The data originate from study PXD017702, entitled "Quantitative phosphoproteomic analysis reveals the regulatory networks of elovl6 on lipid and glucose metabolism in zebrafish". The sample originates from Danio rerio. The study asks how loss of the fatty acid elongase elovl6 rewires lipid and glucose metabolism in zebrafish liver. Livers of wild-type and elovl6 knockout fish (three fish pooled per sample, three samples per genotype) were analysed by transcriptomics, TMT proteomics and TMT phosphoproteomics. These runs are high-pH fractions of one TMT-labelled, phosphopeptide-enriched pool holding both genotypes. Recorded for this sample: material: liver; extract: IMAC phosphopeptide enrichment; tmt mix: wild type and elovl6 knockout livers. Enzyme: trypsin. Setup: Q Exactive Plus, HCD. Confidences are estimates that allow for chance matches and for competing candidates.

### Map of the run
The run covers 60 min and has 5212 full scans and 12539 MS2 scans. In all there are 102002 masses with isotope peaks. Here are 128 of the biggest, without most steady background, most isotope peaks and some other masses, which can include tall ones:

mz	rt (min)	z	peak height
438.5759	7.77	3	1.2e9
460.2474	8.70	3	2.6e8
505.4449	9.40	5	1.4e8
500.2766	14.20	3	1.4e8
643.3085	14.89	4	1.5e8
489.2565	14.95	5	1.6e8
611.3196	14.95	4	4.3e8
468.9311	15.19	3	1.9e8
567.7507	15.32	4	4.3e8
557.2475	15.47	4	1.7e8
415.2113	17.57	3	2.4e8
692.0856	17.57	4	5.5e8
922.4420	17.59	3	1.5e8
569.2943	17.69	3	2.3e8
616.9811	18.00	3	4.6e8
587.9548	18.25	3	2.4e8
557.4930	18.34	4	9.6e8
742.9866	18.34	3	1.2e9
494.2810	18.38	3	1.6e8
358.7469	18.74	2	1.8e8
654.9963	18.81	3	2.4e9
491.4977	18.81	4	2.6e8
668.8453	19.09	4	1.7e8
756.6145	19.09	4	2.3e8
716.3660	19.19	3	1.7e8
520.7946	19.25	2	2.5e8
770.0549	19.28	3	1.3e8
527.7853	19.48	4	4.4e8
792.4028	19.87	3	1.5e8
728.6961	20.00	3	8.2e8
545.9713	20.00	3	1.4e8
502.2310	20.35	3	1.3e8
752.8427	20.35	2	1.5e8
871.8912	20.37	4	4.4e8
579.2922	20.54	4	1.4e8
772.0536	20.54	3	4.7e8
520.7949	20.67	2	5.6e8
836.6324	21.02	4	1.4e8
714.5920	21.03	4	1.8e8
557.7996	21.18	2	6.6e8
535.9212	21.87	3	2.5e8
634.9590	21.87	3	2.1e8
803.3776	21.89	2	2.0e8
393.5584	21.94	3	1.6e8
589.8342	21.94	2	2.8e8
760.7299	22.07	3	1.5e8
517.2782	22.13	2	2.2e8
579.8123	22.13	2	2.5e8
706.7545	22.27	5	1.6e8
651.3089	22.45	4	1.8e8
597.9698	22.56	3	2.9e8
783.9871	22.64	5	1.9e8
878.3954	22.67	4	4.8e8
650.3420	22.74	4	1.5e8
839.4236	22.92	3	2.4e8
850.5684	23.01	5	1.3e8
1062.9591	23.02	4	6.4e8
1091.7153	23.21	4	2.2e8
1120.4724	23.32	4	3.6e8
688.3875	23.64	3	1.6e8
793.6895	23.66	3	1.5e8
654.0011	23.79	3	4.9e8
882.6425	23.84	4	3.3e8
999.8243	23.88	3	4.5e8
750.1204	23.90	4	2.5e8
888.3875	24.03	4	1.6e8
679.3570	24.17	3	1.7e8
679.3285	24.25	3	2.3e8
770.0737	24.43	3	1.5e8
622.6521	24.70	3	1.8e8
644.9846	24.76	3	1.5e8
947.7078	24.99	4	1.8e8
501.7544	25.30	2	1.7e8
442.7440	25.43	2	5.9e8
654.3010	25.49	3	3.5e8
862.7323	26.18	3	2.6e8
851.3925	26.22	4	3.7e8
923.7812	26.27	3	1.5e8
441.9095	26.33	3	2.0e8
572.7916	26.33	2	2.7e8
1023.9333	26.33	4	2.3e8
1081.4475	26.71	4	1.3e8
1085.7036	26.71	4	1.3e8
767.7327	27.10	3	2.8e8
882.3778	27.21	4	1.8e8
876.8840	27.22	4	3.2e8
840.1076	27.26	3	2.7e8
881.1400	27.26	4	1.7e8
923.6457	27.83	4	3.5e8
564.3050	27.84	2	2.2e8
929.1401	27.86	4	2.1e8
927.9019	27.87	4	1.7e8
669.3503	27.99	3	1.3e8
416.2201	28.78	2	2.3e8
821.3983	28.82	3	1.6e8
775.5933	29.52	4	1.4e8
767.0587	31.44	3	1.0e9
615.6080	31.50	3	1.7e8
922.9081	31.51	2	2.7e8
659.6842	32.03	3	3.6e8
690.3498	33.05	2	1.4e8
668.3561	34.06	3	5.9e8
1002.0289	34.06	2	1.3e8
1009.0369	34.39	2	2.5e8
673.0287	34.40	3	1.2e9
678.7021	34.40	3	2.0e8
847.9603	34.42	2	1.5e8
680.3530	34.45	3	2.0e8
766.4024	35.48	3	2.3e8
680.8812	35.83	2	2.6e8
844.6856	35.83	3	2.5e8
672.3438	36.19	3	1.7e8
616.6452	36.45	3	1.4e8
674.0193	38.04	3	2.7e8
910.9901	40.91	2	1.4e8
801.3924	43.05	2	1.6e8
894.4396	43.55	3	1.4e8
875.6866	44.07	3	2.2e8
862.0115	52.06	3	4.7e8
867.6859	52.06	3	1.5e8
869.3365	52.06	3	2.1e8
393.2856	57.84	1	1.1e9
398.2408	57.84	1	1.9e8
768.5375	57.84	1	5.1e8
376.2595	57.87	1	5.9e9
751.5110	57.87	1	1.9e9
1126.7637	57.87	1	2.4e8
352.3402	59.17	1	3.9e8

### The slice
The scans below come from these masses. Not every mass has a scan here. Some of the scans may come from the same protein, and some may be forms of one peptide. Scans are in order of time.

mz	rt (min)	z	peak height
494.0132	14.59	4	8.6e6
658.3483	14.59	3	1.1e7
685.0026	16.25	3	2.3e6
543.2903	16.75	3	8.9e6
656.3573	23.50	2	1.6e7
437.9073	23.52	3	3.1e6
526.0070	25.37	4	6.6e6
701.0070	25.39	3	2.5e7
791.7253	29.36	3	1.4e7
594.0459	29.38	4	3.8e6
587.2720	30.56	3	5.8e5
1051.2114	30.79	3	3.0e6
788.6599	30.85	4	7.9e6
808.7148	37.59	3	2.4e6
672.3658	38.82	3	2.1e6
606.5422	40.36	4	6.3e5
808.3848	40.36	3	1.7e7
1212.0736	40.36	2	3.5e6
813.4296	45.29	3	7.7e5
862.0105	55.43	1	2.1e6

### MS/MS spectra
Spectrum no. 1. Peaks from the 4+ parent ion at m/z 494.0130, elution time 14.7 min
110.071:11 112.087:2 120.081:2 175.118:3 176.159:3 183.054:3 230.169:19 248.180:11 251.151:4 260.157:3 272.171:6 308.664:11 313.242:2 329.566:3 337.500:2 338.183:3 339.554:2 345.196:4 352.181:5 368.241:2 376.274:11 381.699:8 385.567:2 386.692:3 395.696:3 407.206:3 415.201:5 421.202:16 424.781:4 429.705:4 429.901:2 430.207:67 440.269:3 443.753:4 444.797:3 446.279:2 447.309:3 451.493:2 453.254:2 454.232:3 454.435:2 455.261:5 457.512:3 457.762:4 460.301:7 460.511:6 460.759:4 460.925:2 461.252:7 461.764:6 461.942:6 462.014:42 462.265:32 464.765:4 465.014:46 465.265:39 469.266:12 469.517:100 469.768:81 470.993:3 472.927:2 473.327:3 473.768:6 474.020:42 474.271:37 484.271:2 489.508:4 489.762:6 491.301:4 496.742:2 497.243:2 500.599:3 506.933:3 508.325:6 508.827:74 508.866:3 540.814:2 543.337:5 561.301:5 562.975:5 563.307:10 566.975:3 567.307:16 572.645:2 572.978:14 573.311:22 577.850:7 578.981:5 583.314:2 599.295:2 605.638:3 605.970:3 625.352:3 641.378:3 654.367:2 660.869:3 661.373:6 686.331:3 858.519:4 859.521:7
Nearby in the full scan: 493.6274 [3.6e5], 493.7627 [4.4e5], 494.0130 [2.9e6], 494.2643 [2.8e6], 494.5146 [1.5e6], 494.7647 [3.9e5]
ID: (+229.16)-DRDSSS(+79.97)PAK(+229.16)DK(+229.16)
Assignment confidence: high
Source protein: Protein PRRC2C (prrc2c, A0ACD6B7S9)
Labelled peaks: 112.087: immonium R-NH3 | 230.169: cleaved tag | 251.151: b2^2+ | 308.664: b3^2+ | 339.554: y5^3+ | 345.196: b1 | 352.181: b4^2+ | 376.274: y1 | 386.692: b5-H2O^2+ | 395.696: b5^2+ | 424.781: y3^2+ | 430.207: b6-H3PO4^2+ | 460.301: y4^2+ | 469.517: p-H3PO4^4+ | 469.768: p-H3PO4^4+ M+1 | 474.271: y2-NH3 | 484.271: b2-NH3 | 489.508: p-H2O^4+ | 489.762: p-H2O^4+ M+1 | 491.301: y2 | 508.827: y5^2+ | 543.337: y6-H3PO4^2+ | 583.314: y6-H2O^2+ | 599.295: b3-NH3 | 641.378: int. PAK(+229.16)D | 686.331: b4-NH3

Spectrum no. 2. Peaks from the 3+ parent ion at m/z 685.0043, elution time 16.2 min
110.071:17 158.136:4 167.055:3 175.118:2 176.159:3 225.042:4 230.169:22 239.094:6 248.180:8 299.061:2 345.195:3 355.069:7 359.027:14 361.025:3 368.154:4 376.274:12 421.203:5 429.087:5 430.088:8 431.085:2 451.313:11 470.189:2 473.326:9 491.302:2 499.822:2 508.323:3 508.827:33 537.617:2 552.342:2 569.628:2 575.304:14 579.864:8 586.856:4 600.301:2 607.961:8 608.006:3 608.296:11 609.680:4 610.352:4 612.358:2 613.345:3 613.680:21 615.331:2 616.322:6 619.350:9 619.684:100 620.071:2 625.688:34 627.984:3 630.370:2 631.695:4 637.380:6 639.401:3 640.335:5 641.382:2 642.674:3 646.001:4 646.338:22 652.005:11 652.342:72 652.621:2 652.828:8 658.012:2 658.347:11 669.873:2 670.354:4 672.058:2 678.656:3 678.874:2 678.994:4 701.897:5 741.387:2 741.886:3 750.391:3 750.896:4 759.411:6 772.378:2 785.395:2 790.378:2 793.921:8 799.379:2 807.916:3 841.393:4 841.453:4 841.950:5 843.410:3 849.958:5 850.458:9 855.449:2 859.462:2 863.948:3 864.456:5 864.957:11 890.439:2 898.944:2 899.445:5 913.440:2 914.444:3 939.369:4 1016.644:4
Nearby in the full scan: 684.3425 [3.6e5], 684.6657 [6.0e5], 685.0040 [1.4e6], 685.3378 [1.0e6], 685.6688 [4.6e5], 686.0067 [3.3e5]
Against scan 1, this peptide measures about 79.97 Da heavier. The peaks in common include that scan's b1, y1, y2 and y5^2+.
ID: (+229.16)-DRDS(+79.97)SS(+79.97)PAK(+229.16)DK(+229.16)
Assignment confidence: moderate
Other contenders: (+229.16)-DRDS(+79.97)S(+79.97)SPAK(+229.16)DK(+229.16) - very low; (+229.16)-DRDSS(+79.97)S(+79.97)PAK(+229.16)DK(+229.16) - very low
The peaks do not settle the modification site.
Source protein: Protein PRRC2C (prrc2c, A0ACD6B7S9)
Labelled peaks under the best match: 230.169: cleaved tag | 345.195: b1 | 376.274: y1 | 470.189: b6-H3PO4^2+ | 491.302: y2 | 499.822: y5-H2O^2+ | 508.827: y5^2+ | 586.856: y7-H3PO4^2+ | 616.322: b3 | 641.382: int. PAK(+229.16)D | 652.342: p-H3PO4^3+ | 670.354: y8-H3PO4^2+ | 678.994: p-H2O^3+ | 772.378: b5-H3PO4 | 790.378: b10-H3PO4^2+ | 939.369: b6-H3PO4 | 1016.644: y5

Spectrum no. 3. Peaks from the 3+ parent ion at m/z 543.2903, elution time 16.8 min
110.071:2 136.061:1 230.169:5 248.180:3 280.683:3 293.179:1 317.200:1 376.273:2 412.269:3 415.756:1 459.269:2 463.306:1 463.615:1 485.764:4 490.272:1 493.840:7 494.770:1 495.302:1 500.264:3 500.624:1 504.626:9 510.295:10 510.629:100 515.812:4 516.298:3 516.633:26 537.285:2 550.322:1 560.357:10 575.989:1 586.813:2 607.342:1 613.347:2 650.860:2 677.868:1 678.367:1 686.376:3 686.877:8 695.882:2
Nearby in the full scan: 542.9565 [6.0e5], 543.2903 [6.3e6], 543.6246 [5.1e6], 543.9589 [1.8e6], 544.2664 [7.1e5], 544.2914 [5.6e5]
ID: (+229.16)-SNS(+79.97)ISGGRPSK(+229.16)
Assignment confidence: very high
Source protein: Uncharacterized protein si:busm1-163l24.3 (si:busm1-163l24.3, A0AC58J1M8)
Labelled peaks: 230.169: cleaved tag | 280.683: y3^2+ | 317.200: b1 | 376.273: y1 | 415.756: y6^2+ | 459.269: y7^2+ | 463.306: y2 | 485.764: b8-H3PO4^2+ | 500.264: b3-H3PO4 | 510.629: p-H3PO4^3+ | 515.812: y8^2+ | 537.285: p-H2O^3+ | 550.322: y9-H3PO4^2+ | 560.357: y3 | 607.342: y10-H3PO4^2+ | 613.347: b4-H3PO4

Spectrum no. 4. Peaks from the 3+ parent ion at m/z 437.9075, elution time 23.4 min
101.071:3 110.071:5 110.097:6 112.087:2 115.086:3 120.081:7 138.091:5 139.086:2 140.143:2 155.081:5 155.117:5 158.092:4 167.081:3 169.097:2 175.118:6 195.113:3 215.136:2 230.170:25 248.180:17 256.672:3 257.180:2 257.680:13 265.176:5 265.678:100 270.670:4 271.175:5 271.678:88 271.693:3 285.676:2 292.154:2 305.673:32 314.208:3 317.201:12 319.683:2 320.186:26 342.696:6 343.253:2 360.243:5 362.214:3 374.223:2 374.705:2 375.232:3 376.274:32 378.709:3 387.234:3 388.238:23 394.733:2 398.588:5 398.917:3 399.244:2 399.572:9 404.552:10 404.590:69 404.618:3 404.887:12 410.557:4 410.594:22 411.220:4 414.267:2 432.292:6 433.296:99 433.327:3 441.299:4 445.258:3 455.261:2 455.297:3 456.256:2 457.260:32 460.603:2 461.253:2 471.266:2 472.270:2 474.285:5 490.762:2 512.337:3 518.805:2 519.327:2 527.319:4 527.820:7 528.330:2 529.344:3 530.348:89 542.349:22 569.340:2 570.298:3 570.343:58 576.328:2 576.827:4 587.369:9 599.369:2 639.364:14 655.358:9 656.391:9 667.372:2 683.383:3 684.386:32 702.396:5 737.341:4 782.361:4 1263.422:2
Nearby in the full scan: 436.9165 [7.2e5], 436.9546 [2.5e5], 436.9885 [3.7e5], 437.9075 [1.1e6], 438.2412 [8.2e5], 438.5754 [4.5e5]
ID: (+229.16)-SAS(+79.97)LNPGK(+229.16)
Assignment confidence: very high
Source protein: Palmdelphin isoform X1 (palmdb, A0A8M2B9Y0)
Labelled peaks: 155.081: int. PG | 230.170: cleaved tag | 265.678: y3^2+ | 317.201: b1 | 360.243: a2 | 376.274: y1 | 388.238: b2 | 433.296: y2 | 457.260: b3-H3PO4 | 512.337: y3-H2O | 530.348: y3 | 570.343: b4-H3PO4 | 684.386: b5-H3PO4 | 782.361: b5

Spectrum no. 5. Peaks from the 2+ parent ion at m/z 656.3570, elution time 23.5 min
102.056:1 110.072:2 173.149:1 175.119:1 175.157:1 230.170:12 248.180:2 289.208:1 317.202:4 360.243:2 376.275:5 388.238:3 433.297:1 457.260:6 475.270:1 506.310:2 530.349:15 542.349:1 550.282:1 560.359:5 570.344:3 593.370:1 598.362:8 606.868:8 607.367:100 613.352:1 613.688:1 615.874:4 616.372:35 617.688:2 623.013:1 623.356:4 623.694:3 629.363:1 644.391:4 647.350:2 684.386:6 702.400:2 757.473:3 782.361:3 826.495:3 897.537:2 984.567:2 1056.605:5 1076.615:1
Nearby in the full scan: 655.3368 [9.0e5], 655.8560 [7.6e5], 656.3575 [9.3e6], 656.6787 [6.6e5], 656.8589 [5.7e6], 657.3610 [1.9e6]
The same neutral mass as scan 4, at another charge and at about the same time. The peaks in common include scan 4's b1, b2, b5, y1, y2 and y3.
ID: (+229.16)-SAS(+79.97)LNPGK(+229.16)
Assignment confidence: very high
Source protein: Palmdelphin isoform X1 (palmdb, A0A8M2B9Y0)
Labelled peaks: 230.170: cleaved tag | 289.208: a1 | 317.202: b1 | 360.243: a2 | 376.275: y1 | 388.238: b2 | 433.297: y2 | 457.260: b3-H3PO4 | 530.349: y3 | 570.344: b4-H3PO4 | 607.367: p-H3PO4^2+ | 644.391: y4 | 647.350: p-H2O^2+ | 684.386: b5-H3PO4 | 757.473: y5 | 782.361: b5 | 826.495: y6-H3PO4 | 897.537: y7-H3PO4

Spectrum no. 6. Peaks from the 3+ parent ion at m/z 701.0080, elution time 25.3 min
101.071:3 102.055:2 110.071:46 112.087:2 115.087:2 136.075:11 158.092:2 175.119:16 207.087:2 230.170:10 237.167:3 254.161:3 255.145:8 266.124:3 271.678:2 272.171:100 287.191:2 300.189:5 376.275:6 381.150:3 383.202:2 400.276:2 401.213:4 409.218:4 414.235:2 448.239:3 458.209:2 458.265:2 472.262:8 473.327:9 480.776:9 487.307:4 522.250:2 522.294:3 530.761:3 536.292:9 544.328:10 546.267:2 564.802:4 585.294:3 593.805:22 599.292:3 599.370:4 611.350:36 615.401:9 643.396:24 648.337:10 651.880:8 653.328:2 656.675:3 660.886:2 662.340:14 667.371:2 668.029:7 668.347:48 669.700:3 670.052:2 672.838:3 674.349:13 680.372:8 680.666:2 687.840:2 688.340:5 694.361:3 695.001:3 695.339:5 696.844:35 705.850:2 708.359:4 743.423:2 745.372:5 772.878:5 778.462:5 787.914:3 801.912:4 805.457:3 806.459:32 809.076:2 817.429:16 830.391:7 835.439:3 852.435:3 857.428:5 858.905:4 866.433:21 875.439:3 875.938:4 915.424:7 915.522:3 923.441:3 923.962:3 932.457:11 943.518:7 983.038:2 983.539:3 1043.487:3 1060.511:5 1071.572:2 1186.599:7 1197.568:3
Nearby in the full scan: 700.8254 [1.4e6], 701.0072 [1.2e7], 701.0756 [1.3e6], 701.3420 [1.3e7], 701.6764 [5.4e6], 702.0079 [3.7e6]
ID: (+229.16)-GLSGVYHQDHS(+79.97)PLEPR
Assignment confidence: very high
Source protein: Protein PRRC2C (prrc2c, A0ACD6B7S9)
Labelled peaks: 101.071: immonium Q | 102.055: immonium E | 110.071: immonium H | 112.087: immonium R-NH3 | 136.075: immonium Y | 158.092: y1-NH3 | 175.119: y1 | 230.170: cleaved tag | 254.161: y2-H2O | 255.145: y2-NH3 | 266.124: int. HQ | 272.171: y2 | 287.191: b1 | 381.150: int. HQD | 383.202: y3-H2O | 400.276: b2 | 401.213: y3 | 409.218: y7-H3PO4^2+ | 458.209: y7^2+ | 472.262: b7^2+ | 487.307: b3 | 530.761: y9-H3PO4^2+ | 536.292: b8^2+ | 544.328: b4 | 585.294: b9-NH3^2+ | 593.805: b9^2+ | 599.292: y10-H3PO4^2+ | 611.350: y5 | 615.401: a5 | 643.396: b5 | 653.328: b10-H2O^2+ | 662.340: b10^2+ | 668.347: p-H3PO4^3+ | 680.372: y6-H3PO4 | 695.001: p-H2O^3+ | 695.339: p-H2O^3+ M+1 | 696.844: b11-H3PO4^2+ | 745.372: b12-H3PO4^2+ | 778.462: a6 | 801.912: b13-H3PO4^2+ | 806.459: b6 | 817.429: y7-H3PO4 | 866.433: b14-H3PO4^2+ | 915.522: a7 | 932.457: y8-H3PO4 | 943.518: b7 | 1060.511: y9-H3PO4 | 1071.572: b8 | 1186.599: b9 | 1197.568: y10-H3PO4

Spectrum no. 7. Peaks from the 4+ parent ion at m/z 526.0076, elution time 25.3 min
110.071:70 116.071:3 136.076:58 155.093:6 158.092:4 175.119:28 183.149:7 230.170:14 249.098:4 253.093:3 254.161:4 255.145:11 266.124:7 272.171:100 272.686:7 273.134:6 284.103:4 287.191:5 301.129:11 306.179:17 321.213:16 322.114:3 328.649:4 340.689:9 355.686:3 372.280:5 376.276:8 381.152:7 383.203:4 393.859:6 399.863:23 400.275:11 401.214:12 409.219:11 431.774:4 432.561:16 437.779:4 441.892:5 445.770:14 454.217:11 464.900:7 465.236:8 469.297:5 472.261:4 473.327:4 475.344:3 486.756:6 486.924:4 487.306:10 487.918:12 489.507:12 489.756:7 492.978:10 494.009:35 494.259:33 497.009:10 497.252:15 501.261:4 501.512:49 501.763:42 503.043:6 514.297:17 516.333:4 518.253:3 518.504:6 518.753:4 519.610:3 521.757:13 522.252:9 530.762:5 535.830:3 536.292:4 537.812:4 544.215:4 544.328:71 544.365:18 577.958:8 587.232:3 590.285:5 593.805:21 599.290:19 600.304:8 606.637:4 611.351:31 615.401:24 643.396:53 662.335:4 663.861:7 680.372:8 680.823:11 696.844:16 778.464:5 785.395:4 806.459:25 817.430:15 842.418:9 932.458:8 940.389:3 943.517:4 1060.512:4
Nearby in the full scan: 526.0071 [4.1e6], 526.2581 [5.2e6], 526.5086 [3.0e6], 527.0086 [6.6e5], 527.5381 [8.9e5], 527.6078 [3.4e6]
Same neutral mass as scan 6, at another charge and at about the same time. Recurring here: that scan's b7^2+, b8^2+, b9^2+, b10^2+, y1, y2, y3 and y5.
ID: (+229.16)-GLSGVYHQDHS(+79.97)PLEPR
Assignment confidence: very high
Source protein: Protein PRRC2C (prrc2c, A0ACD6B7S9)
Labelled peaks: 110.071: immonium H | 136.076: immonium Y | 158.092: y1-NH3 | 175.119: y1 | 230.170: cleaved tag | 253.093: int. DH | 254.161: y2-H2O | 255.145: y2-NH3 | 266.124: int. HQ | 272.171: y2 | 273.134: int. YH-CO | 287.191: b1 | 301.129: int. YH | 306.179: y5^2+ | 340.689: y6-H3PO4^2+ | 372.280: a2 | 381.152: int. HQD | 383.203: y3-H2O | 400.275: b2 | 401.214: y3 | 409.219: y7-H3PO4^2+ | 441.892: b10^3+ | 469.297: b3-H2O | 472.261: b7^2+ | 487.306: b3 | 501.512: p-H3PO4^4+ | 501.763: p-H3PO4^4+ M+1 | 514.297: y4 | 516.333: a4 | 530.762: y9-H3PO4^2+ | 536.292: b8^2+ | 544.215: int. YHQD | 544.328: b4 | 593.805: b9^2+ | 599.290: y10-H3PO4^2+ | 611.351: y5 | 615.401: a5 | 643.396: b5 | 662.335: b10^2+ | 680.372: y6-H3PO4 | 680.823: y11-H3PO4^2+ | 696.844: b11-H3PO4^2+ | 778.464: a6 | 806.459: b6 | 817.430: y7-H3PO4 | 932.458: y8-H3PO4 | 943.517: b7 | 1060.512: y9-H3PO4

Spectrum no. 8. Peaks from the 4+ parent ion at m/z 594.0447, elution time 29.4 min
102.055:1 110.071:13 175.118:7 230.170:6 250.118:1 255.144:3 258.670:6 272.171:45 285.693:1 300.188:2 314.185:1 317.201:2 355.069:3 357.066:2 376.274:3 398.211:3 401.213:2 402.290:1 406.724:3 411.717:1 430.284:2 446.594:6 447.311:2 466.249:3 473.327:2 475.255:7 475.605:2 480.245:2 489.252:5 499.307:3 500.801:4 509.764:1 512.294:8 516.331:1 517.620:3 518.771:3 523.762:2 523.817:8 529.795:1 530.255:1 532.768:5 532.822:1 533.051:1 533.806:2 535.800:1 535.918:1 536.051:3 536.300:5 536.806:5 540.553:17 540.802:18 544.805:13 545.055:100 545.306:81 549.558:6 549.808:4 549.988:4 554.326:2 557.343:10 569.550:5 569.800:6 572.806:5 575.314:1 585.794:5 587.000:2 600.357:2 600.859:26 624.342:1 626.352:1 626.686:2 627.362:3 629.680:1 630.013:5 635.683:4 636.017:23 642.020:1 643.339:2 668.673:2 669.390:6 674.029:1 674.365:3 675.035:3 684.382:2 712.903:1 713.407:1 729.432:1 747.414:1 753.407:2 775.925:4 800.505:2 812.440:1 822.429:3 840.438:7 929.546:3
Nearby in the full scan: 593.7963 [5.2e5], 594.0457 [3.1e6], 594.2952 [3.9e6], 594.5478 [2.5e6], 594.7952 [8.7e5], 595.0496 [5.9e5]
ID: (+229.16)-SIS(+79.97)QGS(+79.97)SHSLK(+229.16)LEEPR
Assignment confidence: moderate
Other contenders: (+229.16)-SIS(+79.97)QGSS(+79.97)HSLK(+229.16)LEEPR - very low
The peaks do not settle the modification site.
Source protein: Protein PRRC2C (prrc2c, A0ACD6B7S9)
Labelled peaks under the best match: 102.055: immonium E | 110.071: immonium H | 175.118: y1 | 230.170: cleaved tag | 255.144: y2-NH3 | 272.171: y2 | 317.201: b1 | 401.213: y3 | 402.290: a2 | 430.284: b2 | 446.594: y9^3+ | 475.605: y10^3+ | 499.307: b3-H3PO4 | 500.801: y6^2+ | 530.255: y4 | 557.343: y7^2+ | 569.550: p-H3PO4^4+ | 569.800: p-H3PO4^4+ M+1 | 600.859: y8^2+ | 627.362: b4-H3PO4 | 643.339: y5 | 669.390: y9^2+ | 684.382: b5-H3PO4 | 712.903: y10^2+ | 713.407: y10^2+ M+1 | 729.432: int. K(+229.16)LEE | 747.414: y11-H3PO4^2+ | 775.925: y12-H3PO4^2+

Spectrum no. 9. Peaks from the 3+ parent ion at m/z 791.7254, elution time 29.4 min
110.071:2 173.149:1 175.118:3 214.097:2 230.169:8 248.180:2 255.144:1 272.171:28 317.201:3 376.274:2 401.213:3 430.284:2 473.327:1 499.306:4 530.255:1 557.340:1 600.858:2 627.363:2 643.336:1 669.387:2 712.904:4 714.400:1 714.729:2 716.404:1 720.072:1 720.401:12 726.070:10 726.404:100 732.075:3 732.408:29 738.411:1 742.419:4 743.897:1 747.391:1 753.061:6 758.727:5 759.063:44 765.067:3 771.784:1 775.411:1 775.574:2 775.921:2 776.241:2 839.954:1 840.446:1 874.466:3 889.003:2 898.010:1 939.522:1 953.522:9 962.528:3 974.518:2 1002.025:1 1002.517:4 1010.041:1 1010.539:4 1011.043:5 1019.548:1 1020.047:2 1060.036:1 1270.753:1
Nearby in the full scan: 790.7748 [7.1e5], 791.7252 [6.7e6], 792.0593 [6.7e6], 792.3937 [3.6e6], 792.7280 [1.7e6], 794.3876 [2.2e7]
ID: (+229.16)-SIS(+79.97)QGS(+79.97)SHSLK(+229.16)LEEPR
Assignment confidence: high
Other contenders: (+229.16)-SIS(+79.97)QGSS(+79.97)HSLK(+229.16)LEEPR - very low
The peaks do not settle the modification site.
Source protein: Protein PRRC2C (prrc2c, A0ACD6B7S9)
Labelled peaks under the best match: 110.071: immonium H | 175.118: y1 | 230.169: cleaved tag | 255.144: y2-NH3 | 272.171: y2 | 317.201: b1 | 401.213: y3 | 430.284: b2 | 499.306: b3-H3PO4 | 530.255: y4 | 557.340: y7^2+ | 600.858: y8^2+ | 627.363: b4-H3PO4 | 643.336: y5 | 669.387: y9^2+ | 712.904: y10^2+ | 759.063: p-H3PO4^3+ | 775.921: y12-H3PO4^2+ | 839.954: y13-H3PO4^2+ | 1002.517: b14-H3PO4^2+

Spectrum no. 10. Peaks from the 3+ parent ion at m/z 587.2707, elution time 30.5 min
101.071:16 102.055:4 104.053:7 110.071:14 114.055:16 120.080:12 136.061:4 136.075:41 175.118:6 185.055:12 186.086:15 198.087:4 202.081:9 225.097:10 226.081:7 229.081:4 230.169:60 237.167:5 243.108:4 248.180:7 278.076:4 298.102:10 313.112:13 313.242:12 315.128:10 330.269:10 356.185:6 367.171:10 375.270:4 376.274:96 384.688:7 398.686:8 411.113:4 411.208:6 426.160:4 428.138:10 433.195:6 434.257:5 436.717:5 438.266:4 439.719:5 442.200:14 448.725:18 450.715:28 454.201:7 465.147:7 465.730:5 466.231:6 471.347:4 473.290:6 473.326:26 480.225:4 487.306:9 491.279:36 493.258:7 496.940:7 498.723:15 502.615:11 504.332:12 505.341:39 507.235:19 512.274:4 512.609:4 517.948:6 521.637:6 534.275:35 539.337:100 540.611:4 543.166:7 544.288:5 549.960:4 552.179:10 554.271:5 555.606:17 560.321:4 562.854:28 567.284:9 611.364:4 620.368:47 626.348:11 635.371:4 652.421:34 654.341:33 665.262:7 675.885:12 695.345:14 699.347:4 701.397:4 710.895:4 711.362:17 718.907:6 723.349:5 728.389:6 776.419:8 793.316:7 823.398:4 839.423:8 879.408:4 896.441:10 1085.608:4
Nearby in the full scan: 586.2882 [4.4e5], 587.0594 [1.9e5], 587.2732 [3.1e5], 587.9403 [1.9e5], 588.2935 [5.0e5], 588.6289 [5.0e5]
ID: (+229.16)-GFGYGQGAGALSHT(+79.97)Q
Assignment confidence: high
Other contenders: (+229.16)-GFGYGQGAGALS(+79.97)HTQ - very low
The peaks do not settle the modification site.
Source protein: Cysteine and glycine-rich protein 1a isoform X1 (csrp1a, A0AC58IJ49)
Labelled peaks under the best match: 101.071: immonium Q | 110.071: immonium H | 120.080: immonium F | 136.075: immonium Y | 230.169: cleaved tag | 367.171: y3-H3PO4 | 434.257: b2 | 454.201: y4-H3PO4 | 465.147: y3 | 491.279: b3 | 552.179: y4 | 567.284: y5-H3PO4 | 626.348: a4 | 654.341: b4 | 665.262: y5 | 695.345: y7-H3PO4 | 711.362: b5 | 793.316: y7 | 823.398: y9-H3PO4 | 839.423: b6 | 879.408: b7-NH3 | 896.441: b7

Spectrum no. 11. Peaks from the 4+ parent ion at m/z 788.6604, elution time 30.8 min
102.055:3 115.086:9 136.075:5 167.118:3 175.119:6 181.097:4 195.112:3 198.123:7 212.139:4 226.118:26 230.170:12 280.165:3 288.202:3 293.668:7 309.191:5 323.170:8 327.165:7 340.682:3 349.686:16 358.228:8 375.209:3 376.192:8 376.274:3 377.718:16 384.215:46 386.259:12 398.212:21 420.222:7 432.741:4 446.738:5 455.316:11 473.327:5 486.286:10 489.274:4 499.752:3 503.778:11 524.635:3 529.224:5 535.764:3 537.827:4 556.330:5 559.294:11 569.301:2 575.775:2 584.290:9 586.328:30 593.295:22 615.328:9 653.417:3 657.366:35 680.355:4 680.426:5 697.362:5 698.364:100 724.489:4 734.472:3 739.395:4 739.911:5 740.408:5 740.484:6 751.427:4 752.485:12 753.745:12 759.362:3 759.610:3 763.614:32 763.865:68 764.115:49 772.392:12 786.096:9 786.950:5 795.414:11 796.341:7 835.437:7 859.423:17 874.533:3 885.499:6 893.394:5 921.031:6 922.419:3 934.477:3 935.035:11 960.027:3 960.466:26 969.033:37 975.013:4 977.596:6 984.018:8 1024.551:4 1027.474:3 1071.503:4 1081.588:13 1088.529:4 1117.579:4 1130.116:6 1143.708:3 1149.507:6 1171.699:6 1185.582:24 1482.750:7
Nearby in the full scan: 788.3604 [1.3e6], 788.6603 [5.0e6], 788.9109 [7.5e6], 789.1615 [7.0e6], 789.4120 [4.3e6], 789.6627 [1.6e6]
ID: (+229.16)-QQET(+79.97)PPPQPK(+229.16)PTVPQTSDAPLGGSR
Assignment confidence: very high
Source protein: Protein PRRC2C (prrc2c, A0ACD6B7S9)
Labelled peaks: 102.055: immonium E | 167.118: int. PP-CO | 175.119: y1 | 195.112: int. PP | 198.123: int. PQ-CO | 226.118: int. PQ | 230.170: cleaved tag | 293.668: y6^2+ | 323.170: int. PPQ | 327.165: int. PQT | 358.228: b1 | 376.192: y4 | 420.222: int. PPPQ | 455.316: int. PK(+229.16) | 486.286: b2 | 489.274: y5 | 529.224: int. PQTSD | 535.764: y11-H2O^2+ | 569.301: y6-NH3 | 584.290: y12-H2O^2+ | 586.328: y6 | 593.295: y12^2+ | 615.328: b3 | 653.417: int. PK(+229.16)PT | 657.366: y7 | 680.426: int. PQPK(+229.16) | 698.364: b4-H3PO4 | 752.485: int. PK(+229.16)PTV | 753.745: y20^3+ | 772.392: y8 | 786.096: y21^3+ | 795.414: b5-H3PO4 | 796.341: b4 | 835.437: b10^2+ | 859.423: y9 | 874.533: int. PPPQPK(+229.16) | 885.499: b12-H3PO4^2+ | 893.394: b5 | 935.035: b13-H3PO4^2+ | 960.027: y17-H2O^2+ | 960.466: y10 | 969.033: y17^2+ | 975.013: b13-H2O^2+ | 984.018: b13^2+ | 1024.551: y18-NH3^2+ | 1071.503: y11-NH3 | 1081.588: y19^2+ | 1088.529: y11 | 1117.579: b8-H3PO4 | 1130.116: y20^2+ | 1185.582: y12 | 1482.750: y15

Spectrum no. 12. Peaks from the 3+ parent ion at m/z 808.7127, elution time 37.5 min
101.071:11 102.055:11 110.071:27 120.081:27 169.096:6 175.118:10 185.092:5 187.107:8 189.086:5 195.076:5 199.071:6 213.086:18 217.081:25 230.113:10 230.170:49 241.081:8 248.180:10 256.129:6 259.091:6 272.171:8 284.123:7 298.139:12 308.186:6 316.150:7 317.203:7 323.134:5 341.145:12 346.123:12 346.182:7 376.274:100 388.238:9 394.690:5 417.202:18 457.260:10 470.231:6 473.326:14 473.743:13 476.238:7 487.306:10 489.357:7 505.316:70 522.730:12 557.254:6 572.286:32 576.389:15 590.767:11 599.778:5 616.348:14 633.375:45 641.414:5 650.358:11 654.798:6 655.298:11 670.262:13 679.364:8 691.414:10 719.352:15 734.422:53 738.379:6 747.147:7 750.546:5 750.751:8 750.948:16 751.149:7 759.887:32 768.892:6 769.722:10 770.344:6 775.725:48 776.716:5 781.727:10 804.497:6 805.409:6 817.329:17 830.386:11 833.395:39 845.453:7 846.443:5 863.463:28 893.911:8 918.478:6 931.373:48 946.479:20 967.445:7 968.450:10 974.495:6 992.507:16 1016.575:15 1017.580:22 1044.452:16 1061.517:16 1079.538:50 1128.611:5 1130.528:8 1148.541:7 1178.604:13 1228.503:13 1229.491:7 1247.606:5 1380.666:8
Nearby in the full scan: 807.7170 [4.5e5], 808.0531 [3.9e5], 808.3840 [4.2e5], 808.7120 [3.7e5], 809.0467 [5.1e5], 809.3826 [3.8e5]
ID: (+229.16)-SAS(+79.97)DFNLN(+0.98)SVSEETQEK(+229.16)
Assignment confidence: high
Source protein: Palmdelphin isoform X1 (palmdb, A0A8M2B9Y0)
Labelled peaks: 101.071: immonium Q | 102.055: immonium E | 120.081: immonium F | 169.096: int. SV-H2O | 187.107: int. SV | 189.086: int. SE-CO | 199.071: int. SE-H2O | 217.081: int. SE | 230.113: int. TQ | 230.170: cleaved tag | 241.081: int. EE-H2O | 259.091: int. EE | 298.139: int. LN(+0.98)S-H2O | 308.186: y3-H2O^2+ | 316.150: int. LN(+0.98)S | 317.203: b1 | 346.123: int. SEE | 376.274: y1 | 388.238: b2 | 457.260: b3-H3PO4 | 487.306: y2-H2O | 505.316: y2 | 572.286: b4-H3PO4 | 616.348: y3-NH3 | 633.375: y3 | 670.262: b4 | 719.352: b5-H3PO4 | 734.422: y4 | 738.379: y11-H2O^2+ | 817.329: b5 | 833.395: b6-H3PO4 | 845.453: y5-H2O | 846.443: y5-NH3 | 863.463: y5 | 931.373: b6 | 946.479: b7-H3PO4 | 974.495: y6-H2O | 992.507: y6 | 1044.452: b7 | 1079.538: y7 | 1148.541: b9-H3PO4 | 1178.604: y8 | 1228.503: b9-H2O | 1229.491: b9-NH3 | 1247.606: b10-H3PO4 | 1380.666: y10

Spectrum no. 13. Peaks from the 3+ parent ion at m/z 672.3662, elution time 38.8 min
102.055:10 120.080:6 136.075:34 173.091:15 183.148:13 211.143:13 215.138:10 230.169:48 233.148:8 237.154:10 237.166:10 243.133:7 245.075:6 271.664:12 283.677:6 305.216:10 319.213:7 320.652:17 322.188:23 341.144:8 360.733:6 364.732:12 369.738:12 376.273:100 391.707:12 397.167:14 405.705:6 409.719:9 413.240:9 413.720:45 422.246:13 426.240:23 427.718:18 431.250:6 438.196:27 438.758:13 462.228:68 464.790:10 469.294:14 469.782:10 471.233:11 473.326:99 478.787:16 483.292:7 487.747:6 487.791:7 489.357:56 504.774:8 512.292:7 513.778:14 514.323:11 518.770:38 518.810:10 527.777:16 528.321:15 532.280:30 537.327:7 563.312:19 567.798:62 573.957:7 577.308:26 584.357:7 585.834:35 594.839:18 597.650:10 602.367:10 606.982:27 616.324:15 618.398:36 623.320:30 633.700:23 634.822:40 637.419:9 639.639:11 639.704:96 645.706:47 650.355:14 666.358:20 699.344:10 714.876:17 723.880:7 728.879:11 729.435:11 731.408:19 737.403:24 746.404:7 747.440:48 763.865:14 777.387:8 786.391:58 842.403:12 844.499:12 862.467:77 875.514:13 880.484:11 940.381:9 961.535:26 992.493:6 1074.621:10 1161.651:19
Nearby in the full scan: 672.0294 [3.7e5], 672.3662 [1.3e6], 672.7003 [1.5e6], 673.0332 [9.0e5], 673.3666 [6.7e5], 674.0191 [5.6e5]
ID: (+229.16)-S(+79.97)RSTISLVDEEIK(+229.16)
Assignment confidence: moderate
Other contenders: (+229.16)-SRS(+79.97)TISLVDEEIK(+229.16) - very low
The peaks do not settle the modification site.
Source protein: Palmdelphin isoform X1 (palmdb, A0A8M2B9Y0)
Labelled peaks under the best match: 102.055: immonium E | 215.138: int. TI | 230.169: cleaved tag | 243.133: int. EI | 245.075: int. DE | 271.664: b3-H3PO4^2+ | 320.652: b3^2+ | 322.188: b4-H3PO4^2+ | 376.273: y1 | 397.167: b1 | 422.246: b6-H3PO4^2+ | 427.718: b5^2+ | 462.228: b6-H2O^2+ | 471.233: b6^2+ | 478.787: b7-H3PO4^2+ | 489.357: y2 | 518.770: b7-H2O^2+ | 527.777: b7^2+ | 528.321: b8-H3PO4^2+ | 577.308: b8^2+ | 585.834: b9-H3PO4^2+ | 618.398: y3 | 634.822: b9^2+ | 639.704: p-H3PO4^3+ | 650.355: b10-H3PO4^2+ | 666.358: p-H2O^3+ | 699.344: b10^2+ | 714.876: b11-H3PO4^2+ | 729.435: y4-H2O | 747.440: y4 | 763.865: b11^2+ | 862.467: y5 | 961.535: y6 | 1074.621: y7 | 1161.651: y8

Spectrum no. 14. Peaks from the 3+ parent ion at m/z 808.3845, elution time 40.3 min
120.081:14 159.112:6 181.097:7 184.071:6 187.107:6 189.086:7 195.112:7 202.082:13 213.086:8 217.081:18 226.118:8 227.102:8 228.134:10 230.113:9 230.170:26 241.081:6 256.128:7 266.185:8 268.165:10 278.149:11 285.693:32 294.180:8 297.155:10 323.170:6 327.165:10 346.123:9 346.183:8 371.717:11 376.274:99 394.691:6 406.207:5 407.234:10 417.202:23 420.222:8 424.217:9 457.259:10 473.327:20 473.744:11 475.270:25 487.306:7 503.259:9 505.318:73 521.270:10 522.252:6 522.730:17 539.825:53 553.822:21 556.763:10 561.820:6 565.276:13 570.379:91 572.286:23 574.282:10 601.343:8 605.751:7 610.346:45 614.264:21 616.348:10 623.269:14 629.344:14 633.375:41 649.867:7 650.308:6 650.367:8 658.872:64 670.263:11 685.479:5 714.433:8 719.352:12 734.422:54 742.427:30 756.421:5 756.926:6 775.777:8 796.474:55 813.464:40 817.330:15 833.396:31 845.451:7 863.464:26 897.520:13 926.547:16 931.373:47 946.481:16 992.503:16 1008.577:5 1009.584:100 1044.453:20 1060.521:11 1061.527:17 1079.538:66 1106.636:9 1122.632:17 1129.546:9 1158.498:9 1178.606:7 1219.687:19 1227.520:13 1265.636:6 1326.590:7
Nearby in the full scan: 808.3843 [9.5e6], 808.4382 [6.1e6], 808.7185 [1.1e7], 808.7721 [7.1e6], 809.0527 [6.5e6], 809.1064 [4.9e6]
Compared with scan 12, this peptide measures about 0.98 Da lighter. Shared peaks include that scan's y1, y2, y3, y4, y5, y6, y7 and y8.
ID: (+229.16)-SAS(+79.97)DFNLNSVSEETQEK(+229.16)
Assignment confidence: high
Other contenders: (+229.16)-S(+79.97)ASDFNLNSVSEETQEK(+229.16) - very low
The peaks do not settle the modification site.
Source protein: Palmdelphin isoform X1 (palmdb, A0A8M2B9Y0)
Labelled peaks under the best match: 120.081: immonium F | 230.170: cleaved tag | 346.123: int. SEE | 376.274: y1 | 457.259: b3-H3PO4 | 487.306: y2-H2O | 505.318: y2 | 572.286: b4-H3PO4 | 616.348: y3-NH3 | 633.375: y3 | 670.263: b4 | 719.352: b5-H3PO4 | 734.422: y4 | 817.330: b5 | 833.396: b6-H3PO4 | 845.451: y5-H2O | 863.464: y5 | 931.373: b6 | 946.481: b7-H3PO4 | 992.503: y6 | 1044.453: b7 | 1060.521: b8-H3PO4 | 1061.527: y7-H2O | 1079.538: y7 | 1158.498: b8 | 1178.606: y8 | 1227.520: b9-H2O | 1265.636: y9 | 1326.590: b10-H2O

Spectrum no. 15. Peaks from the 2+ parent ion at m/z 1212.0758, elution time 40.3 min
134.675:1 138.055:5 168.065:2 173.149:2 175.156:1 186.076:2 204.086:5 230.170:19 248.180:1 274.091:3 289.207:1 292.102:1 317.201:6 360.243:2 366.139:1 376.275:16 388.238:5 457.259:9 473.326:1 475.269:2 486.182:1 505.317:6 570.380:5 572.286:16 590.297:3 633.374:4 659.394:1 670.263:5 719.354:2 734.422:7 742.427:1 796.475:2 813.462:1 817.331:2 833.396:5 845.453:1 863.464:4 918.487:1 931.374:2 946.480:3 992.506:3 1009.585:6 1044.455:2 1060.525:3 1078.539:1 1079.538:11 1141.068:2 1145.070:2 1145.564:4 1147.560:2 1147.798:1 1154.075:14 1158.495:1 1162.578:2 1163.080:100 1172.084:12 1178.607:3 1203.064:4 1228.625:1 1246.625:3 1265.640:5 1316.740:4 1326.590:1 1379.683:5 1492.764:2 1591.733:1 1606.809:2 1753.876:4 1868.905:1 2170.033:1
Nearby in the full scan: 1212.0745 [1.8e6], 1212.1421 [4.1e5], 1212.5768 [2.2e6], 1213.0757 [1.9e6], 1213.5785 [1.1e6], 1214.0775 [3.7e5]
Same neutral mass as scan 14, at another charge and at about the same time. Recurring here: scan 14's y2, y3, y4, y5, y6, y7, y8 and y9.
ID: (+229.16)-SAS(+79.97)DFNLNSVSEETQEK(+229.16)
Assignment confidence: very high
Source protein: Palmdelphin isoform X1 (palmdb, A0A8M2B9Y0)
Labelled peaks: 230.170: cleaved tag | 289.207: a1 | 317.201: b1 | 360.243: a2 | 376.275: y1 | 388.238: b2 | 457.259: b3-H3PO4 | 505.317: y2 | 572.286: b4-H3PO4 | 633.374: y3 | 670.263: b4 | 719.354: b5-H3PO4 | 734.422: y4 | 817.331: b5 | 833.396: b6-H3PO4 | 845.453: y5-H2O | 863.464: y5 | 931.374: b6 | 946.480: b7-H3PO4 | 992.506: y6 | 1044.455: b7 | 1060.525: b8-H3PO4 | 1079.538: y7 | 1147.560: b9-H3PO4 | 1158.495: b8 | 1163.080: p-H3PO4^2+ | 1178.607: y8 | 1203.064: p-H2O^2+ | 1246.625: b10-H3PO4 | 1265.640: y9 | 1326.590: b10-H2O | 1379.683: y10 | 1492.764: y11 | 1591.733: b13-H3PO4 | 1606.809: y12 | 1753.876: y13 | 1868.905: y14

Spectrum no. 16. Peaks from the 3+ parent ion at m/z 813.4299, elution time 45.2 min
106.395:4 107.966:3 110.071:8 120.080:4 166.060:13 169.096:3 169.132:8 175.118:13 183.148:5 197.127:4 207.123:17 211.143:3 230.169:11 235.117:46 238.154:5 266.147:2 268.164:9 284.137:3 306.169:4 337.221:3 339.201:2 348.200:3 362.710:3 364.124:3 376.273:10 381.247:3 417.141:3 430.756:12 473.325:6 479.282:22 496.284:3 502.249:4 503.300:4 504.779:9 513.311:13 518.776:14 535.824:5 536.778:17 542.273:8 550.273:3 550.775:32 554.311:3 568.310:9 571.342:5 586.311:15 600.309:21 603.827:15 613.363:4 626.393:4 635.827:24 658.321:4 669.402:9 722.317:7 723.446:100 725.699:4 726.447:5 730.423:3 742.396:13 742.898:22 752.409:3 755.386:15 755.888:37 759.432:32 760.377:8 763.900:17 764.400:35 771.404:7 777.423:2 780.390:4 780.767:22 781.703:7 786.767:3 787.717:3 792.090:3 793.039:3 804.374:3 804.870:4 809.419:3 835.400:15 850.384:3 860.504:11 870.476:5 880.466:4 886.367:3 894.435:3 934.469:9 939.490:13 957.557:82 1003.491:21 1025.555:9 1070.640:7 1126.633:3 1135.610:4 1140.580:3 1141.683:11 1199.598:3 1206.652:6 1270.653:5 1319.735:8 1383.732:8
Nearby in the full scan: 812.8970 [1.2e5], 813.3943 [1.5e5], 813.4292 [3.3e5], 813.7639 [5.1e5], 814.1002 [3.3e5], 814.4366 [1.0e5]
ID: (+229.16)-M(+15.99)EESLVS(+79.97)PVALPHPLPIQR
Assignment confidence: very high
Source protein: Protein PRRC2C (prrc2c, A0ACD6B7S9)
Labelled peaks: 110.071: immonium H | 175.118: y1 | 230.169: cleaved tag | 268.164: int. PVA | 339.201: int. PIQ | 348.200: int. LPH | 364.124: int. VS(+79.97)P | 381.247: int. PVAL | 430.756: y7^2+ | 479.282: y8^2+ | 496.284: y4-NH3 | 513.311: y4 | 535.824: y9^2+ | 571.342: y10^2+ | 626.393: y5 | 658.321: b4-CH4SO | 669.402: y12^2+ | 722.317: b4 | 723.446: y6 | 771.404: b5-CH4SO | 780.767: p-H3PO4^3+ | 792.090: p-CH4SO^3+ | 809.419: b13-H3PO4^2+ | 835.400: b5 | 860.504: y7 | 870.476: b6-CH4SO | 934.469: b6 | 957.557: y8 | 1003.491: b7-H3PO4 | 1070.640: y9 | 1141.683: y10 | 1270.653: b10-H3PO4 | 1383.732: b11-H3PO4

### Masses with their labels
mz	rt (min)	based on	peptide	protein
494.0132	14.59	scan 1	(+229.16)-DRDSSS(+79.97)PAK(+229.16)DK(+229.16)	prrc2c
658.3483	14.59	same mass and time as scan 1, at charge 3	(+229.16)-DRDSSS(+79.97)PAK(+229.16)DK(+229.16)	prrc2c
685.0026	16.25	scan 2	(+229.16)-DRDS(+79.97)SS(+79.97)PAK(+229.16)DK(+229.16) (site uncertain)	prrc2c
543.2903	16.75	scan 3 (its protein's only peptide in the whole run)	(+229.16)-SNS(+79.97)ISGGRPSK(+229.16)	si:busm1-163l24.3 (rests on one peptide)
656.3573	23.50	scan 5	(+229.16)-SAS(+79.97)LNPGK(+229.16)	palmdb
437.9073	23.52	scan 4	(+229.16)-SAS(+79.97)LNPGK(+229.16)	palmdb
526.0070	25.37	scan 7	(+229.16)-GLSGVYHQDHS(+79.97)PLEPR	prrc2c
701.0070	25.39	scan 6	(+229.16)-GLSGVYHQDHS(+79.97)PLEPR	prrc2c
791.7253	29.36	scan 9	(+229.16)-SIS(+79.97)QGS(+79.97)SHSLK(+229.16)LEEPR (site uncertain)	prrc2c
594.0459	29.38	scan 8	(+229.16)-SIS(+79.97)QGS(+79.97)SHSLK(+229.16)LEEPR (site uncertain)	prrc2c
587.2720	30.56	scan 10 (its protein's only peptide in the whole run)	(+229.16)-GFGYGQGAGALSHT(+79.97)Q (site uncertain)	csrp1a (rests on one peptide)
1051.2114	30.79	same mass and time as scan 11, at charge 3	(+229.16)-QQET(+79.97)PPPQPK(+229.16)PTVPQTSDAPLGGSR	prrc2c
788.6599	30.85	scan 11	(+229.16)-QQET(+79.97)PPPQPK(+229.16)PTVPQTSDAPLGGSR	prrc2c
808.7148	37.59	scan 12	(+229.16)-SAS(+79.97)DFNLN(+0.98)SVSEETQEK(+229.16)	palmdb
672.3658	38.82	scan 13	(+229.16)-S(+79.97)RSTISLVDEEIK(+229.16) (site uncertain)	palmdb
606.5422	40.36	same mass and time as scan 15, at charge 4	(+229.16)-SAS(+79.97)DFNLNSVSEETQEK(+229.16)	palmdb
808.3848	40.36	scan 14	(+229.16)-SAS(+79.97)DFNLNSVSEETQEK(+229.16) (site uncertain)	palmdb
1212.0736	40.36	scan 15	(+229.16)-SAS(+79.97)DFNLNSVSEETQEK(+229.16)	palmdb
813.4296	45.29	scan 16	(+229.16)-M(+15.99)EESLVS(+79.97)PVALPHPLPIQR	prrc2c
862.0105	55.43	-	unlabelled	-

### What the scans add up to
- Scans 1, 2, 6, 7, 8, 9, 11 and 16: 5 peptides of Protein PRRC2C (prrc2c, A0ACD6B7S9). These scans cover residues 99-123, 861-876, 938-953, 2059-2069 and 2117-2135 of its 2815 residues.
- Scans 4, 5, 12, 13, 14 and 15: 3 peptides of Palmdelphin isoform X1 (palmdb, A0A8M2B9Y0). These scans cover residues 636-643, 731-747 and 759-771 of its 863 residues.